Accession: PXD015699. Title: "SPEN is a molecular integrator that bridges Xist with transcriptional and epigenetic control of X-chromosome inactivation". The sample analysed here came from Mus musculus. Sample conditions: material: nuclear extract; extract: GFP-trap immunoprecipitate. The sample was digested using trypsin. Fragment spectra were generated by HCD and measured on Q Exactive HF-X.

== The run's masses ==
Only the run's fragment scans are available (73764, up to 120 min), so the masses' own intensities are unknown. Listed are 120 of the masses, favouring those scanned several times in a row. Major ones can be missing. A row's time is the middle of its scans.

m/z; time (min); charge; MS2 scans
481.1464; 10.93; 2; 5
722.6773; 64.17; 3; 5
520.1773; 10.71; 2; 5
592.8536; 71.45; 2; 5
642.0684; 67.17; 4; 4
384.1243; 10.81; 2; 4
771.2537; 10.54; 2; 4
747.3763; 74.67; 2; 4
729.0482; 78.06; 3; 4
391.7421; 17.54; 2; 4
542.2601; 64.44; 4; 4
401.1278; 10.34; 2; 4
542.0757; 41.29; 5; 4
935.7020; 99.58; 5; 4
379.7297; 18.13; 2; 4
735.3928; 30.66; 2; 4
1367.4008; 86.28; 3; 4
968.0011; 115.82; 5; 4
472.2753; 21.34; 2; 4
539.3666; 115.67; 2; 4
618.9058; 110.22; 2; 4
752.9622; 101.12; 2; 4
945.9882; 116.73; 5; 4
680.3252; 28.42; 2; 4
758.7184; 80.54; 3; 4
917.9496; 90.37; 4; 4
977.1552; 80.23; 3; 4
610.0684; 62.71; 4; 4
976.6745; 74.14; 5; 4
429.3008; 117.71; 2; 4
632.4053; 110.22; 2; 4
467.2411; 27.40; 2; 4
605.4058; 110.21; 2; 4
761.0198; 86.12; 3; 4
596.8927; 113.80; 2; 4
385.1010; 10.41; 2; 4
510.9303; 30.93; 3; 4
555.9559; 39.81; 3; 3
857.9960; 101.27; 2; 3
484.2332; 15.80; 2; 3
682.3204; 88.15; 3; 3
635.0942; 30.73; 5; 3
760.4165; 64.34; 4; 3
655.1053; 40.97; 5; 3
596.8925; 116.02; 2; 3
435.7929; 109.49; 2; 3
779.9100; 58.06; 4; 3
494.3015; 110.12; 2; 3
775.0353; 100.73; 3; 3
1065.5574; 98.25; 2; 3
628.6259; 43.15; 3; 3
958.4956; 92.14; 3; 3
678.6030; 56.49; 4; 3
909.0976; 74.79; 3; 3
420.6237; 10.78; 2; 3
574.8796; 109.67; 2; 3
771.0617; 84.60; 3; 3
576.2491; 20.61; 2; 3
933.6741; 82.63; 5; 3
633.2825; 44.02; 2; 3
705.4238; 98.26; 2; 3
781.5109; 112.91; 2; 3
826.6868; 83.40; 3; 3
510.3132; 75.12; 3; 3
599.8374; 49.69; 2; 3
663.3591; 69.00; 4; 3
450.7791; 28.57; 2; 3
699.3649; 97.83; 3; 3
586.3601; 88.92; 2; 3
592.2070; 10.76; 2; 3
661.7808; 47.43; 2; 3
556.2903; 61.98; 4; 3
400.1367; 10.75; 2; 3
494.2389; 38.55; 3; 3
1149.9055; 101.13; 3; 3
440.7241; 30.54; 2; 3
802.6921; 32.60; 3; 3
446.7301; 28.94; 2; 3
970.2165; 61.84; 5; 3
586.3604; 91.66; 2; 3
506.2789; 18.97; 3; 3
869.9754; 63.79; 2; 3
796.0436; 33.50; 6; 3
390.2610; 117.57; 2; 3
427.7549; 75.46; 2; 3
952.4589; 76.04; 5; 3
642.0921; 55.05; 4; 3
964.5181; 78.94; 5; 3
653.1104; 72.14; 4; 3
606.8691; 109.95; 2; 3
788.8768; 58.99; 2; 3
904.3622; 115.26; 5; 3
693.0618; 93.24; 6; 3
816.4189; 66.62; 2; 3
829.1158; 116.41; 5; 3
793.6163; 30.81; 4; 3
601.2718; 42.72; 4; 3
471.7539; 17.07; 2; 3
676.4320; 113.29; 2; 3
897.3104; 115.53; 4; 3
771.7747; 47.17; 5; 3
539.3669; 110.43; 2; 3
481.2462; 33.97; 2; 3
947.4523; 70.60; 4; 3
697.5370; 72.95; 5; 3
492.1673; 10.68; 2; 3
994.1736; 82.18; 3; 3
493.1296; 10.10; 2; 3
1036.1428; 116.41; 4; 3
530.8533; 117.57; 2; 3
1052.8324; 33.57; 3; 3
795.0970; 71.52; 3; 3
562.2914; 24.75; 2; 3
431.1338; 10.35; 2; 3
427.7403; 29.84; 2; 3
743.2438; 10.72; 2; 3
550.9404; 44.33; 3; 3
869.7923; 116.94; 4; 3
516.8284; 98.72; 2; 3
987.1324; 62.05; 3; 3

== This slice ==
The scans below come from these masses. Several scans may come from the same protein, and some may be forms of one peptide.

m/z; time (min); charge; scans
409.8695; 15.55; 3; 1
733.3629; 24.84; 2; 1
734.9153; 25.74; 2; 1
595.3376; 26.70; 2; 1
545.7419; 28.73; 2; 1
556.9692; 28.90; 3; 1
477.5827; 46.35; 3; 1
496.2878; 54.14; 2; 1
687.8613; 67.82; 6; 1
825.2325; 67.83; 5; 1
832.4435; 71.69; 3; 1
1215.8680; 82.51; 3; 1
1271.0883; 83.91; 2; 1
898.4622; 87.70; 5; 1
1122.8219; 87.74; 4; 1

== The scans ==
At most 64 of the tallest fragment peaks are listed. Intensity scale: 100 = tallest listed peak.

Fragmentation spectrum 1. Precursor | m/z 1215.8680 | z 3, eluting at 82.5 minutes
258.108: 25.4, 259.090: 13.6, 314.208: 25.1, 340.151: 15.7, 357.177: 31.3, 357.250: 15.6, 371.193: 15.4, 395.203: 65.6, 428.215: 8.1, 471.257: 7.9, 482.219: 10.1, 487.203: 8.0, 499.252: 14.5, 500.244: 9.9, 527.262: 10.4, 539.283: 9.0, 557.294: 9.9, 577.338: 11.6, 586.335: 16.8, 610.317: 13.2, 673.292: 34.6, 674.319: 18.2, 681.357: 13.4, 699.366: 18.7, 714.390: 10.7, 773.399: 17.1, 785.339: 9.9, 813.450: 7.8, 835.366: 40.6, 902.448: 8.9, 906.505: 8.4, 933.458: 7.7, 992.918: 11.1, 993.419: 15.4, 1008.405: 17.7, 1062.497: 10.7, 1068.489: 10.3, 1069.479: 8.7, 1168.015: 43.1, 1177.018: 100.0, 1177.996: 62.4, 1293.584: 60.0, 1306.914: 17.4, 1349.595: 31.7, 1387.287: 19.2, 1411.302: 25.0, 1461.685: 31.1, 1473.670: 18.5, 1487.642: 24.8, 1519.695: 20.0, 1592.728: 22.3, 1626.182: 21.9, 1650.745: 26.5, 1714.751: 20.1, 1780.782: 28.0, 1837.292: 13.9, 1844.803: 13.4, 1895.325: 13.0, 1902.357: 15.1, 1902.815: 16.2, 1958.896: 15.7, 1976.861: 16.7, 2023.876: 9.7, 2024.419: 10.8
Assignment: GGPPFAFVEFEDPRDAEDAVYGRDGYDYDGYR 0.90
Assignments: 395.203: y(3); 673.292: y(5); 1008.405: y(8); 835.366: y(14)(2+); 992.918: y(17)(2+); 1177.018: y(20)(2+); 527.262: b(6); 773.399: b(8); 902.448: b(9); 1293.584: b(12); 1976.861: b(18); 1626.182: b(29)(2+); 1168.015: y(20)-H2O(2+); 1844.803: b(17)-NH3; 993.419: y(17)(2+)+i

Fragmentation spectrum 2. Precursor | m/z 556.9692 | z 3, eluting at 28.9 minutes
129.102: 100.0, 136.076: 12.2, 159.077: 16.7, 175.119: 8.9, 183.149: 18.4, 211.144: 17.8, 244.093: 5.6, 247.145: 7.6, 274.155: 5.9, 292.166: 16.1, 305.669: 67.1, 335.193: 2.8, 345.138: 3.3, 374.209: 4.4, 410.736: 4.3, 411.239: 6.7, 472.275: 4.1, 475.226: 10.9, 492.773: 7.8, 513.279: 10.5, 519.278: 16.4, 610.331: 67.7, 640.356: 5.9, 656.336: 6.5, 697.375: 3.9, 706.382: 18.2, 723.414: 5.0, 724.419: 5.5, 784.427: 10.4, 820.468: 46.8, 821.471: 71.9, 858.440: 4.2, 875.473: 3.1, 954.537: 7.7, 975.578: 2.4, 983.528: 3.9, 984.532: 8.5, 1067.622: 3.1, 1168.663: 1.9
Assignment: TGVDQTLGLKHPSTSK 0.90
Assignments: 335.193: y(3); 519.278: y(5); 656.336: y(6); 784.427: y(7); 954.537: y(9); 1067.622: y(10); 1168.663: y(11); 706.382: y(13)(2+); 159.077: b(2); 129.102: y(1)-H2O; 640.356: y(12)-NH3(2+); 697.375: y(13)-H2O(2+)
Probable co-eluting peptide: KYPLPPPSGR, 2+, precursor 556.32. Ions: 175.119: y(1); 292.166: b(2); 513.279: y(5); 610.331: y(6); 723.414: y(7); 820.468: y(8); 983.528: y(9)

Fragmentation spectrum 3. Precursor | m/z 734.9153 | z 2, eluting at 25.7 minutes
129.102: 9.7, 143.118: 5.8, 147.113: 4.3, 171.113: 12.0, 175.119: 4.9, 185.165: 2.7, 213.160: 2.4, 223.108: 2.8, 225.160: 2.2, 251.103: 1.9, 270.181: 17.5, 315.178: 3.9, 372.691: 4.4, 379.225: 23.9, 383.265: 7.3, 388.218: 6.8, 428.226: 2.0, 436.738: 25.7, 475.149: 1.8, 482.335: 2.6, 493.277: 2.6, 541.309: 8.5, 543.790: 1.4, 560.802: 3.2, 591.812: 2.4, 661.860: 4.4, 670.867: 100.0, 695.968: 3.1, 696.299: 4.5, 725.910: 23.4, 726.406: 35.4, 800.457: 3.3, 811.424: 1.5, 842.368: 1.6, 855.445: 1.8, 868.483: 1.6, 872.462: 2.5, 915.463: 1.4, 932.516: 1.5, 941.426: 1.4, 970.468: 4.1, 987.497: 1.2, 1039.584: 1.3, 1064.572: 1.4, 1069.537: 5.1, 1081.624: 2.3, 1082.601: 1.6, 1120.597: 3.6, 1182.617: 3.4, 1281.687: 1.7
Assignment: AVVIVDDRGRPSGK 0.99
Assignments: 147.113: y(1); 388.218: y(4); 379.225: y(7)(2+); 872.462: y(8); 436.738: y(8)(2+); 987.497: y(9); 543.790: y(10)(2+); 171.113: b(2); 270.181: b(3); 383.265: b(4); 482.335: b(5); 868.483: b(8); 541.309: b(10)(2+); 661.860: b(13)(2+); 129.102: y(1)-H2O; 855.445: y(8)-NH3; 428.226: y(8)-NH3(2+); 970.468: y(9)-NH3; 1069.537: y(10)-NH3; 1182.617: y(11)-NH3; 591.812: y(11)-NH3(2+); 1281.687: y(12)-NH3; 143.118: a(2); 725.910: prec-H2O(2+); 726.406: prec-NH3(2+); 185.165: int(VI-CO); 213.160: int(VI)

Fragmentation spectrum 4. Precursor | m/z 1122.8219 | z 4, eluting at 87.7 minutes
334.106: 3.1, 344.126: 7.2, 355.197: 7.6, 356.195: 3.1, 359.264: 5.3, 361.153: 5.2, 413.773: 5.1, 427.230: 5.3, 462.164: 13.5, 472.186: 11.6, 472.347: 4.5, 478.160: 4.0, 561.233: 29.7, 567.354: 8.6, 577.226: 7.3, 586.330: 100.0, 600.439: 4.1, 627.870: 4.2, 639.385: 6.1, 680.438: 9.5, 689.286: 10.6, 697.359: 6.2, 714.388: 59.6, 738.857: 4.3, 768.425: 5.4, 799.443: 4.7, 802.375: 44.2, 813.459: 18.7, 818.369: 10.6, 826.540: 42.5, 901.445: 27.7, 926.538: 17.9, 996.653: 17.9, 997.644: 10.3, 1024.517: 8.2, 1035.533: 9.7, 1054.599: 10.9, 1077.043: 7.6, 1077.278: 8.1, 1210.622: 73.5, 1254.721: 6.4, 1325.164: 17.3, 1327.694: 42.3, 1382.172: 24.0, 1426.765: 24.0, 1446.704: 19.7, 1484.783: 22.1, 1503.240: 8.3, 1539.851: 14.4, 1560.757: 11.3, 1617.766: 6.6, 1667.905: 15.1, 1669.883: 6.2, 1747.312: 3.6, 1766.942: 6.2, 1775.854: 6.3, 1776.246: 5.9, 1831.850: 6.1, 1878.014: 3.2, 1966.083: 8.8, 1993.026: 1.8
Assignment: ALDRCSEGSFLLTTFPRPVTVEPMDQLDDEEGLPEKLVIK 0.90
Assignments: 359.264: y(3); 472.347: y(4); 600.439: y(5); 826.540: y(7); 413.773: y(7)(2+); 996.653: y(9); 1254.721: y(11); 627.870: y(11)(2+); 1484.783: y(13); 799.443: y(14)(2+); 1210.622: b(22)(2+); 1382.172: b(25)(2+); 1617.766: b(29)(2+); 1831.850: b(33)(2+); 738.857: b(14)-H2O(2+); 344.126: int(PMD); 355.197: int(PEK); 472.186: int(PMDQ)

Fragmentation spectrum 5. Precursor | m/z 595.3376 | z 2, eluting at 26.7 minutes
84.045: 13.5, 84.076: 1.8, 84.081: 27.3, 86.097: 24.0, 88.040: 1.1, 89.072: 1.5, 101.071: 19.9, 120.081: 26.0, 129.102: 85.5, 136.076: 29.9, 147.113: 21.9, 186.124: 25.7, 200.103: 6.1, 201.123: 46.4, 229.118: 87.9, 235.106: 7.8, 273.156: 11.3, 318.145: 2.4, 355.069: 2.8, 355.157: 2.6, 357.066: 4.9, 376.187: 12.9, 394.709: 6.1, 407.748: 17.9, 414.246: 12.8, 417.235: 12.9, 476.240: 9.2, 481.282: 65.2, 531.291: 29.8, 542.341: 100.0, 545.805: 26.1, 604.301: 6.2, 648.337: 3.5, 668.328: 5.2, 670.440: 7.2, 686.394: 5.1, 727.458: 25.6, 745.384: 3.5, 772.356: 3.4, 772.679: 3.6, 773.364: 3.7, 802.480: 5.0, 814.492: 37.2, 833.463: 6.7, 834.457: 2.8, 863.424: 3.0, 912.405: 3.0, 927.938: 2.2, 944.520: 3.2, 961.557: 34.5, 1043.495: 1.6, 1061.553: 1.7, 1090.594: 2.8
Assignment: VEFSGKPAARK 0.99
Assignments: 147.113: y(1); 542.341: y(5); 670.440: y(6); 727.458: y(7); 814.492: y(8); 407.748: y(8)(2+); 961.557: y(9); 481.282: y(9)(2+); 1090.594: y(10); 545.805: y(10)(2+); 229.118: b(2); 376.187: b(3); 648.337: b(6); 745.384: b(7); 129.102: y(1)-H2O; 201.123: a(2); 186.124: int(GK); 235.106: int(FS); 273.156: int(SGK); 84.045: E-H2O immonium; 84.081: K-NH3 immonium; 120.081: F immonium

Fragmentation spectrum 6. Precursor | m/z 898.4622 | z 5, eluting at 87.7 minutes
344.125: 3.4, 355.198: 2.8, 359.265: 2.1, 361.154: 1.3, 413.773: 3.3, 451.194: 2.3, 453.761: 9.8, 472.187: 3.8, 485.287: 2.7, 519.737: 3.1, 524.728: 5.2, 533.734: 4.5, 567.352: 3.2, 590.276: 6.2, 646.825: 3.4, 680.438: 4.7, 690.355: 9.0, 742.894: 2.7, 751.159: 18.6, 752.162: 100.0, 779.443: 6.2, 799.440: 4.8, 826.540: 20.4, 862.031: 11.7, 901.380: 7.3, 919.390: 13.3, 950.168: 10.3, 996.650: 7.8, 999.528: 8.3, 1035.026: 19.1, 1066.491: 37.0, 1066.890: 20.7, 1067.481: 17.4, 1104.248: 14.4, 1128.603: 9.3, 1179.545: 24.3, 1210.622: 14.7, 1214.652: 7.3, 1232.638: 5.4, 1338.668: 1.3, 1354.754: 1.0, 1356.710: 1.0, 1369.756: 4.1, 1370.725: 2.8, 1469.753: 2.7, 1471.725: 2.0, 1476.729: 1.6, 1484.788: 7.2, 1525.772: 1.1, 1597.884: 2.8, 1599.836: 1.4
Same neutral mass as scan 4, at another charge and at about the same time. Recurring here: scan 4's b(22)(2+), y(3), y(7), y(7)(2+), y(9), y(13) and y(14)(2+).
Assignment: ALDRCSEGSFLLTTFPRPVTVEPMDQLDDEEGLPEKLVIK 0.90
Assignments: 359.265: y(3); 826.540: y(7); 413.773: y(7)(2+); 996.650: y(9); 1369.756: y(12); 1484.788: y(13); 742.894: y(13)(2+); 1597.884: y(14); 799.440: y(14)(2+); 1035.026: y(18)(2+); 690.355: y(18)(3+); 919.390: b(9); 533.734: b(10)(2+); 1179.545: b(11); 590.276: b(11)(2+); 646.825: b(12)(2+); 1210.622: b(22)(2+); 901.380: b(9)-H2O; 451.194: b(9)-H2O(2+); 524.728: b(10)-H2O(2+); 1476.729: b(14)-H2O; 344.125: int(PMD); 355.198: int(PEK); 472.187: int(PMDQ); 567.352: int(PEKLV); 680.438: int(PEKLVI)

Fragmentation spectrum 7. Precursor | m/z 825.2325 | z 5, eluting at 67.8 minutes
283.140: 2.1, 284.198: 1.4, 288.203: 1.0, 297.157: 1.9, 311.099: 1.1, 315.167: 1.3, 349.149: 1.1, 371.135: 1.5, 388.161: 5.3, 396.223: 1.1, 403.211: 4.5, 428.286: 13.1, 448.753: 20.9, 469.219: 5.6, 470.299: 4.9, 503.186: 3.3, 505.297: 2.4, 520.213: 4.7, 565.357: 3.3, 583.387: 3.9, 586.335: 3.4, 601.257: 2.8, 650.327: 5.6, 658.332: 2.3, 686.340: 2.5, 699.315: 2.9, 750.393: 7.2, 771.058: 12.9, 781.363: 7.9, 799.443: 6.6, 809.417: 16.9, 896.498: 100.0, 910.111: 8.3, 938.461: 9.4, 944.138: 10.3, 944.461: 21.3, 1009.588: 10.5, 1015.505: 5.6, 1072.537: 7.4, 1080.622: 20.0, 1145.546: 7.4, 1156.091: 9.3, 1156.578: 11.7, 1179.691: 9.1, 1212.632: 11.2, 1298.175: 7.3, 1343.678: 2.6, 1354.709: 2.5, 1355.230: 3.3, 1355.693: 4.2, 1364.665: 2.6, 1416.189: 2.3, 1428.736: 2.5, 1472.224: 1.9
Assignment: NGSFNPAISNIFKPTSQHYRNPSSNALVALPSFHPALK 0.60; or none of these 0.40
Assignments: 428.286: y(4); 799.443: y(7); 896.498: y(8); 448.753: y(8)(2+); 1009.588: y(9); 505.297: y(9)(2+); 1080.622: y(10); 1179.691: y(11); 520.213: b(5); 944.138: b(26)(3+); 1472.224: b(27)(2+); 388.161: b(4)-H2O; 503.186: b(5)-NH3; 283.140: int(NPA); 284.198: int(ALV); 297.157: int(ISN-H2O); 315.167: int(ISN); 349.149: int(SFN); 396.223: int(NPAI); 469.219: int(PSFH)

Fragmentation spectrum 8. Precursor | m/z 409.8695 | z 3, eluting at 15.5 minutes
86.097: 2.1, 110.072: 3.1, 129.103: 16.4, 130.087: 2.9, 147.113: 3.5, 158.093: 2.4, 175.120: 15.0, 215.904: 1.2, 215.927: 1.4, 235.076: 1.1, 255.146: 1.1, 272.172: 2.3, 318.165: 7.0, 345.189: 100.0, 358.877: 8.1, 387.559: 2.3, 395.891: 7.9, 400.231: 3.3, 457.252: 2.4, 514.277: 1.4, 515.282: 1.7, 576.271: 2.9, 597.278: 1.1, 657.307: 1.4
Assignment: GTGRGGGGGGGGGAPR 0.90
Assignments: 175.120: y(1); 272.172: y(2); 400.231: y(4); 457.252: y(5); 514.277: y(6); 657.307: b(9); 158.093: y(1)-NH3; 255.146: y(2)-NH3

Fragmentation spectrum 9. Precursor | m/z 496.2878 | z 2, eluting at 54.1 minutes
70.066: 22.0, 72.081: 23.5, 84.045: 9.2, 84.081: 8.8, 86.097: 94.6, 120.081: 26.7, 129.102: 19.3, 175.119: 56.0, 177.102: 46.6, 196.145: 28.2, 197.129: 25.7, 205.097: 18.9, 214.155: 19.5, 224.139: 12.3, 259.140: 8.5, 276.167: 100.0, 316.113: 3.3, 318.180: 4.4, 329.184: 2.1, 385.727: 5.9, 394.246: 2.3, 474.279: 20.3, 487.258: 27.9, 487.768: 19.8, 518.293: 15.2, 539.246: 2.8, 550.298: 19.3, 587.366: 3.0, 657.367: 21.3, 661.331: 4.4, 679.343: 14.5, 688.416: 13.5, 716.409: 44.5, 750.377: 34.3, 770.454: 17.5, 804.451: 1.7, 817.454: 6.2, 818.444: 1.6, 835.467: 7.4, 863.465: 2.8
Assignment: GFIRLETR 0.99
Assignments: 175.119: y(1); 276.167: y(2); 518.293: y(4); 394.246: y(6)(2+); 205.097: b(2); 318.180: b(3); 474.279: b(4); 587.366: b(5); 716.409: b(6); 817.454: b(7); 259.140: y(2)-NH3; 657.367: y(5)-NH3; 329.184: y(5)-NH3(2+); 770.454: y(6)-NH3; 385.727: y(6)-NH3(2+); 177.102: a(2); 688.416: a(6); 84.045: E-H2O immonium; 86.097: L/I immonium; 120.081: F immonium

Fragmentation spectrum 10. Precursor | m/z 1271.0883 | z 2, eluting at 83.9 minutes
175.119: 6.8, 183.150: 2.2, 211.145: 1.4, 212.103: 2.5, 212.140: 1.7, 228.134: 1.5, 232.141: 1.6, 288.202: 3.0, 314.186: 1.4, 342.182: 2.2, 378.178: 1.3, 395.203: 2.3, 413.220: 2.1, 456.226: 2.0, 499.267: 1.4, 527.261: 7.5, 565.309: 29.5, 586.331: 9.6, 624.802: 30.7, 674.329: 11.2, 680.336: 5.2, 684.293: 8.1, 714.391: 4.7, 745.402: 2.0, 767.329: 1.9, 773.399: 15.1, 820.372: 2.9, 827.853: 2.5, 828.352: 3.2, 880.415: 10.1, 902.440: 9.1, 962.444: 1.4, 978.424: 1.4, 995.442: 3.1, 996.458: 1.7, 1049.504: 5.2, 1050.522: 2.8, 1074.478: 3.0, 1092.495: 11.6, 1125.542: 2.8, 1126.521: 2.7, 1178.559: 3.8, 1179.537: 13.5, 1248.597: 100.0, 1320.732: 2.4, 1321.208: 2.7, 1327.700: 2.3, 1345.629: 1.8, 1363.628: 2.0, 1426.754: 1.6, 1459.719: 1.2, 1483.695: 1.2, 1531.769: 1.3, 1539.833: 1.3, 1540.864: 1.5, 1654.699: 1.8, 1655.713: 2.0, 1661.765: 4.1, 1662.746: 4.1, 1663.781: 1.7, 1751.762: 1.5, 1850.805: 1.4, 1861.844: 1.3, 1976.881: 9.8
Relative to scan 1, this peptide measures about 1104.42 Da lighter. Shared peaks include scan 1's b(6), b(8), b(9) and b(18). Shifted by that mass, divided by the ion's charge: scan 1's y(20)(2+) to 624.802 (y(11)(2+) here).
Assignment: GGPPFAFVEFEDPRDAEDAVYGR 0.99
Assignments: 175.119: y(1); 232.141: y(2); 395.203: y(3); 565.309: y(5); 680.336: y(6); 880.415: y(8); 995.442: y(9); 1248.597: y(11); 624.802: y(11)(2+); 1363.628: y(12); 820.372: y(14)(2+); 212.103: b(3); 456.226: b(5); 527.261: b(6); 674.329: b(7); 773.399: b(8); 902.440: b(9); 1049.504: b(10); 1178.559: b(11); 1661.765: b(15); 1861.844: b(17); 1976.881: b(18); 378.178: y(3)-NH3; 978.424: y(9)-NH3; 1345.629: y(12)-H2O; 1751.762: y(15)-NH3; 1850.805: y(16)-NH3; 499.267: a(6); 745.402: a(8); 342.182: int(PPF); 413.220: int(PPFA); 684.293: int(PRDAED)

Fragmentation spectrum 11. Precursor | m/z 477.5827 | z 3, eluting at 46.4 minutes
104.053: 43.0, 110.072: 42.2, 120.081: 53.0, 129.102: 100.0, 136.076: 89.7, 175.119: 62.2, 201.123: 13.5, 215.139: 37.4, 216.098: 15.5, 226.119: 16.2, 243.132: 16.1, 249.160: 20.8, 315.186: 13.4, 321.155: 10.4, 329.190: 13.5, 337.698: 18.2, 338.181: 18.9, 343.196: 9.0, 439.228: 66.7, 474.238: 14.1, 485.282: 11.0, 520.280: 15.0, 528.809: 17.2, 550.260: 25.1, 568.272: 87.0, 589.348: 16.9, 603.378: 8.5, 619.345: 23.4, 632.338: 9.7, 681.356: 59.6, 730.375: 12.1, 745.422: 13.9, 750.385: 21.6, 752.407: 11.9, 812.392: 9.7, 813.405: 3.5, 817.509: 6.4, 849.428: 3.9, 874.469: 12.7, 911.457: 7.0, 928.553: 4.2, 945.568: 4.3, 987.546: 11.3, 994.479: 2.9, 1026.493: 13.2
Assignment: LYKDVMLETYR 0.99
Assignments: 175.119: y(1); 338.181: y(2); 439.228: y(3); 568.272: y(4); 681.356: y(5); 812.392: y(6); 911.457: y(7); 1026.493: y(8); 520.280: b(4); 619.345: b(5); 750.385: b(6); 321.155: y(2)-NH3; 550.260: y(4)-H2O; 249.160: a(2); 215.139: int(LE-CO); 243.132: int(LE); 343.196: int(KDV); 474.238: int(KDVM); 104.053: M immonium; 136.076: Y immonium

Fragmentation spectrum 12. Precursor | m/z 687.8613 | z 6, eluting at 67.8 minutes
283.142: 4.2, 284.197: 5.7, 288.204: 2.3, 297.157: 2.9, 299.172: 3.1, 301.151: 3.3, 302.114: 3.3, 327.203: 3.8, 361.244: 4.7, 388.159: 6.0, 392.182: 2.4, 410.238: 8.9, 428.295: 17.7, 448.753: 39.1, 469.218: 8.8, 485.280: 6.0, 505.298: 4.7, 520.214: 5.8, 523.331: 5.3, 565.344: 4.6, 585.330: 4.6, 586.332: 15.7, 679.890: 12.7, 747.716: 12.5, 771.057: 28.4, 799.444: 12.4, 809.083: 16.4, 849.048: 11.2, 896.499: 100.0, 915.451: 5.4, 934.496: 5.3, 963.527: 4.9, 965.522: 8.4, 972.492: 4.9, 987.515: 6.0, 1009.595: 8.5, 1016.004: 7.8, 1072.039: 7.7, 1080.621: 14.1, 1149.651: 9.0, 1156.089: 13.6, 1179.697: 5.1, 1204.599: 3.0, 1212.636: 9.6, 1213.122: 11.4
Assignment: NGSFNPAISNIFKPTSQHYRNPSSNALVALPSFHPALK 0.60; or none of these 0.40
Assignments: 428.295: y(4); 565.344: y(5); 799.444: y(7); 896.499: y(8); 448.753: y(8)(2+); 1009.595: y(9); 505.298: y(9)(2+); 1080.621: y(10); 1179.697: y(11); 520.214: b(5); 388.159: b(4)-H2O; 283.142: int(NPA); 284.197: int(ALV); 299.172: int(NAL); 327.203: int(KPT); 469.218: int(PSFH)

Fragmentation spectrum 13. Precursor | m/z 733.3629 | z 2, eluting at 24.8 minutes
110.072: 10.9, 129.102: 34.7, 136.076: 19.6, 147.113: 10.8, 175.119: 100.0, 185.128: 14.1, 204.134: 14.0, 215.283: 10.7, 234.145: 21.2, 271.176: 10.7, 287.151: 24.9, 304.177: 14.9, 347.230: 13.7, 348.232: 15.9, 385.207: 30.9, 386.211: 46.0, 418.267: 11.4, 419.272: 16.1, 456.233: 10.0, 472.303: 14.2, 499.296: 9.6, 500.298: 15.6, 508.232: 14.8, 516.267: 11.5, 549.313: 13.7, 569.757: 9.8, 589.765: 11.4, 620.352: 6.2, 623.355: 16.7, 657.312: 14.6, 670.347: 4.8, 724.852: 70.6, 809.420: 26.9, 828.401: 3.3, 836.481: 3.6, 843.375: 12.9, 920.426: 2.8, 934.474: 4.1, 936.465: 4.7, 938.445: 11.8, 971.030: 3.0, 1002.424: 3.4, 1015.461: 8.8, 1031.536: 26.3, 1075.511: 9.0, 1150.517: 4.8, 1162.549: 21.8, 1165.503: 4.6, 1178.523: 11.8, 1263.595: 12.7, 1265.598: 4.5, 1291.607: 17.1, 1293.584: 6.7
Assignment: FRSHEGETAYIR 0.99
Assignments: 175.119: y(1); 623.355: y(5); 809.420: y(7); 1075.511: y(9); 1162.549: y(10); 304.177: b(2); 657.312: b(5); 843.375: b(7); 1015.461: b(9); 508.232: b(9)(2+); 1178.523: b(10); 589.765: b(10)(2+); 1291.607: b(11); 271.176: y(2)-NH3; 287.151: b(2)-NH3; 724.852: prec-NH3(2+); 110.072: H immonium; 136.076: Y immonium

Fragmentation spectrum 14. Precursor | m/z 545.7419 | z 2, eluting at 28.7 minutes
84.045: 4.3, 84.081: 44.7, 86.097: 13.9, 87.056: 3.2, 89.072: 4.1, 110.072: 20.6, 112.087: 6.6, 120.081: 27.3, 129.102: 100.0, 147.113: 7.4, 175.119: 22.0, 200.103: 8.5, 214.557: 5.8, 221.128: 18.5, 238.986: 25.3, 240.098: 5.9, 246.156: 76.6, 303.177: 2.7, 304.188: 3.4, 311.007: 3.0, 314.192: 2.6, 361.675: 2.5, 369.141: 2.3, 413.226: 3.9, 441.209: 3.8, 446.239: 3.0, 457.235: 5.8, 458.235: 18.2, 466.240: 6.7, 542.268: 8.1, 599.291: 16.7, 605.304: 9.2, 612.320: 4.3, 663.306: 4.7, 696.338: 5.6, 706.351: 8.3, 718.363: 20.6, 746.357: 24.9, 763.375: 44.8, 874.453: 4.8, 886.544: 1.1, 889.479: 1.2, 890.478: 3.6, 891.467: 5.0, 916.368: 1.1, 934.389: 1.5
Assignment: no reliable match

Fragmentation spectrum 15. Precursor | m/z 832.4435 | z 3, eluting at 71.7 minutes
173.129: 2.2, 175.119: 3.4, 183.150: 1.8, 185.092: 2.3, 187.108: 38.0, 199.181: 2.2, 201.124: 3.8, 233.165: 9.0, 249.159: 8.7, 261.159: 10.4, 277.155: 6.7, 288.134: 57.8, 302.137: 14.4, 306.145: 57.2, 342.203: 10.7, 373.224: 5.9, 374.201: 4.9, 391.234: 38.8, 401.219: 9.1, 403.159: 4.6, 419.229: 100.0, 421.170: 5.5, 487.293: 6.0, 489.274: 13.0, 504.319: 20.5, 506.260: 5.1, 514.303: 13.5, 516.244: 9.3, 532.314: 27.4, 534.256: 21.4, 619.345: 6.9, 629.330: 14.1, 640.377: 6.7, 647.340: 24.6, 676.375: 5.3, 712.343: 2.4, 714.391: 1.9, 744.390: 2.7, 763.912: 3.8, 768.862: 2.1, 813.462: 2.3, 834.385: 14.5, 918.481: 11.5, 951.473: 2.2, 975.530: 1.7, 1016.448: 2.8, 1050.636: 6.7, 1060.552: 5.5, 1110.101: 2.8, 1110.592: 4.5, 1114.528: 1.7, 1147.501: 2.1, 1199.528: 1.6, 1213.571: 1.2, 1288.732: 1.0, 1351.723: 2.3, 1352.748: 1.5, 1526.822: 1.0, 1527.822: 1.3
Assignment: IYVGNLPPDIRTKDIEDVFYK 0.90
Assignments: 629.330: y(10)(2+); 1526.822: y(12); 763.912: y(12)(2+); 918.481: y(15)(2+); 1060.552: y(18)(2+); 1110.101: y(19)(2+); 277.155: b(2); 249.159: a(2); 1527.822: y(12)+i

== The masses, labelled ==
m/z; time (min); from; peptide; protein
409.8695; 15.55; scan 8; GTGRGGGGGGGGGAPR; Srsf1
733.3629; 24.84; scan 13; FRSHEGETAYIR; Srsf1
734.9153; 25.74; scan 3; AVVIVDDRGRPSGK; Nono
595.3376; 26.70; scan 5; VEFSGKPAARK; Nono
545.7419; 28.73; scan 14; unlabelled; -
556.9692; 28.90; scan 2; TGVDQTLGLKHPSTSK; Znf280c
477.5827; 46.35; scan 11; LYKDVMLETYR; Zfp808
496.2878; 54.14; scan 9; GFIRLETR; Nono
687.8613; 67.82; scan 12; NGSFNPAISNIFKPTSQHYRNPSSNALVALPSFHPALK (uncertain); Znf280c, if the peptide is right
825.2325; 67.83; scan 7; NGSFNPAISNIFKPTSQHYRNPSSNALVALPSFHPALK (uncertain); Znf280c, if the peptide is right
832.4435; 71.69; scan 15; IYVGNLPPDIRTKDIEDVFYK; Srsf1
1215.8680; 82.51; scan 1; GGPPFAFVEFEDPRDAEDAVYGRDGYDYDGYR; Srsf1
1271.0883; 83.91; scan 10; GGPPFAFVEFEDPRDAEDAVYGR; Srsf1
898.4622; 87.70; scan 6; ALDRCSEGSFLLTTFPRPVTVEPMDQLDDEEGLPEKLVIK; Nono
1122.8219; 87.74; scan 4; ALDRCSEGSFLLTTFPRPVTVEPMDQLDDEEGLPEKLVIK; Nono

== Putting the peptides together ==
- Scans 1, 8, 10, 13 and 15: 5 peptides of Serine/arginine-rich splicing factor 1 (Srsf1, Q6PDM2). These scans cover residues 18-38, 52-83, 94-109 and 180-191 of its 248 residues.
- Scans 3, 4, 5, 6 and 9: 4 peptides of Non-POU domain-containing octamer-binding protein (Nono, Q99K48). These scans cover residues 114-121, 179-192 and 195-245 of its 473 residues.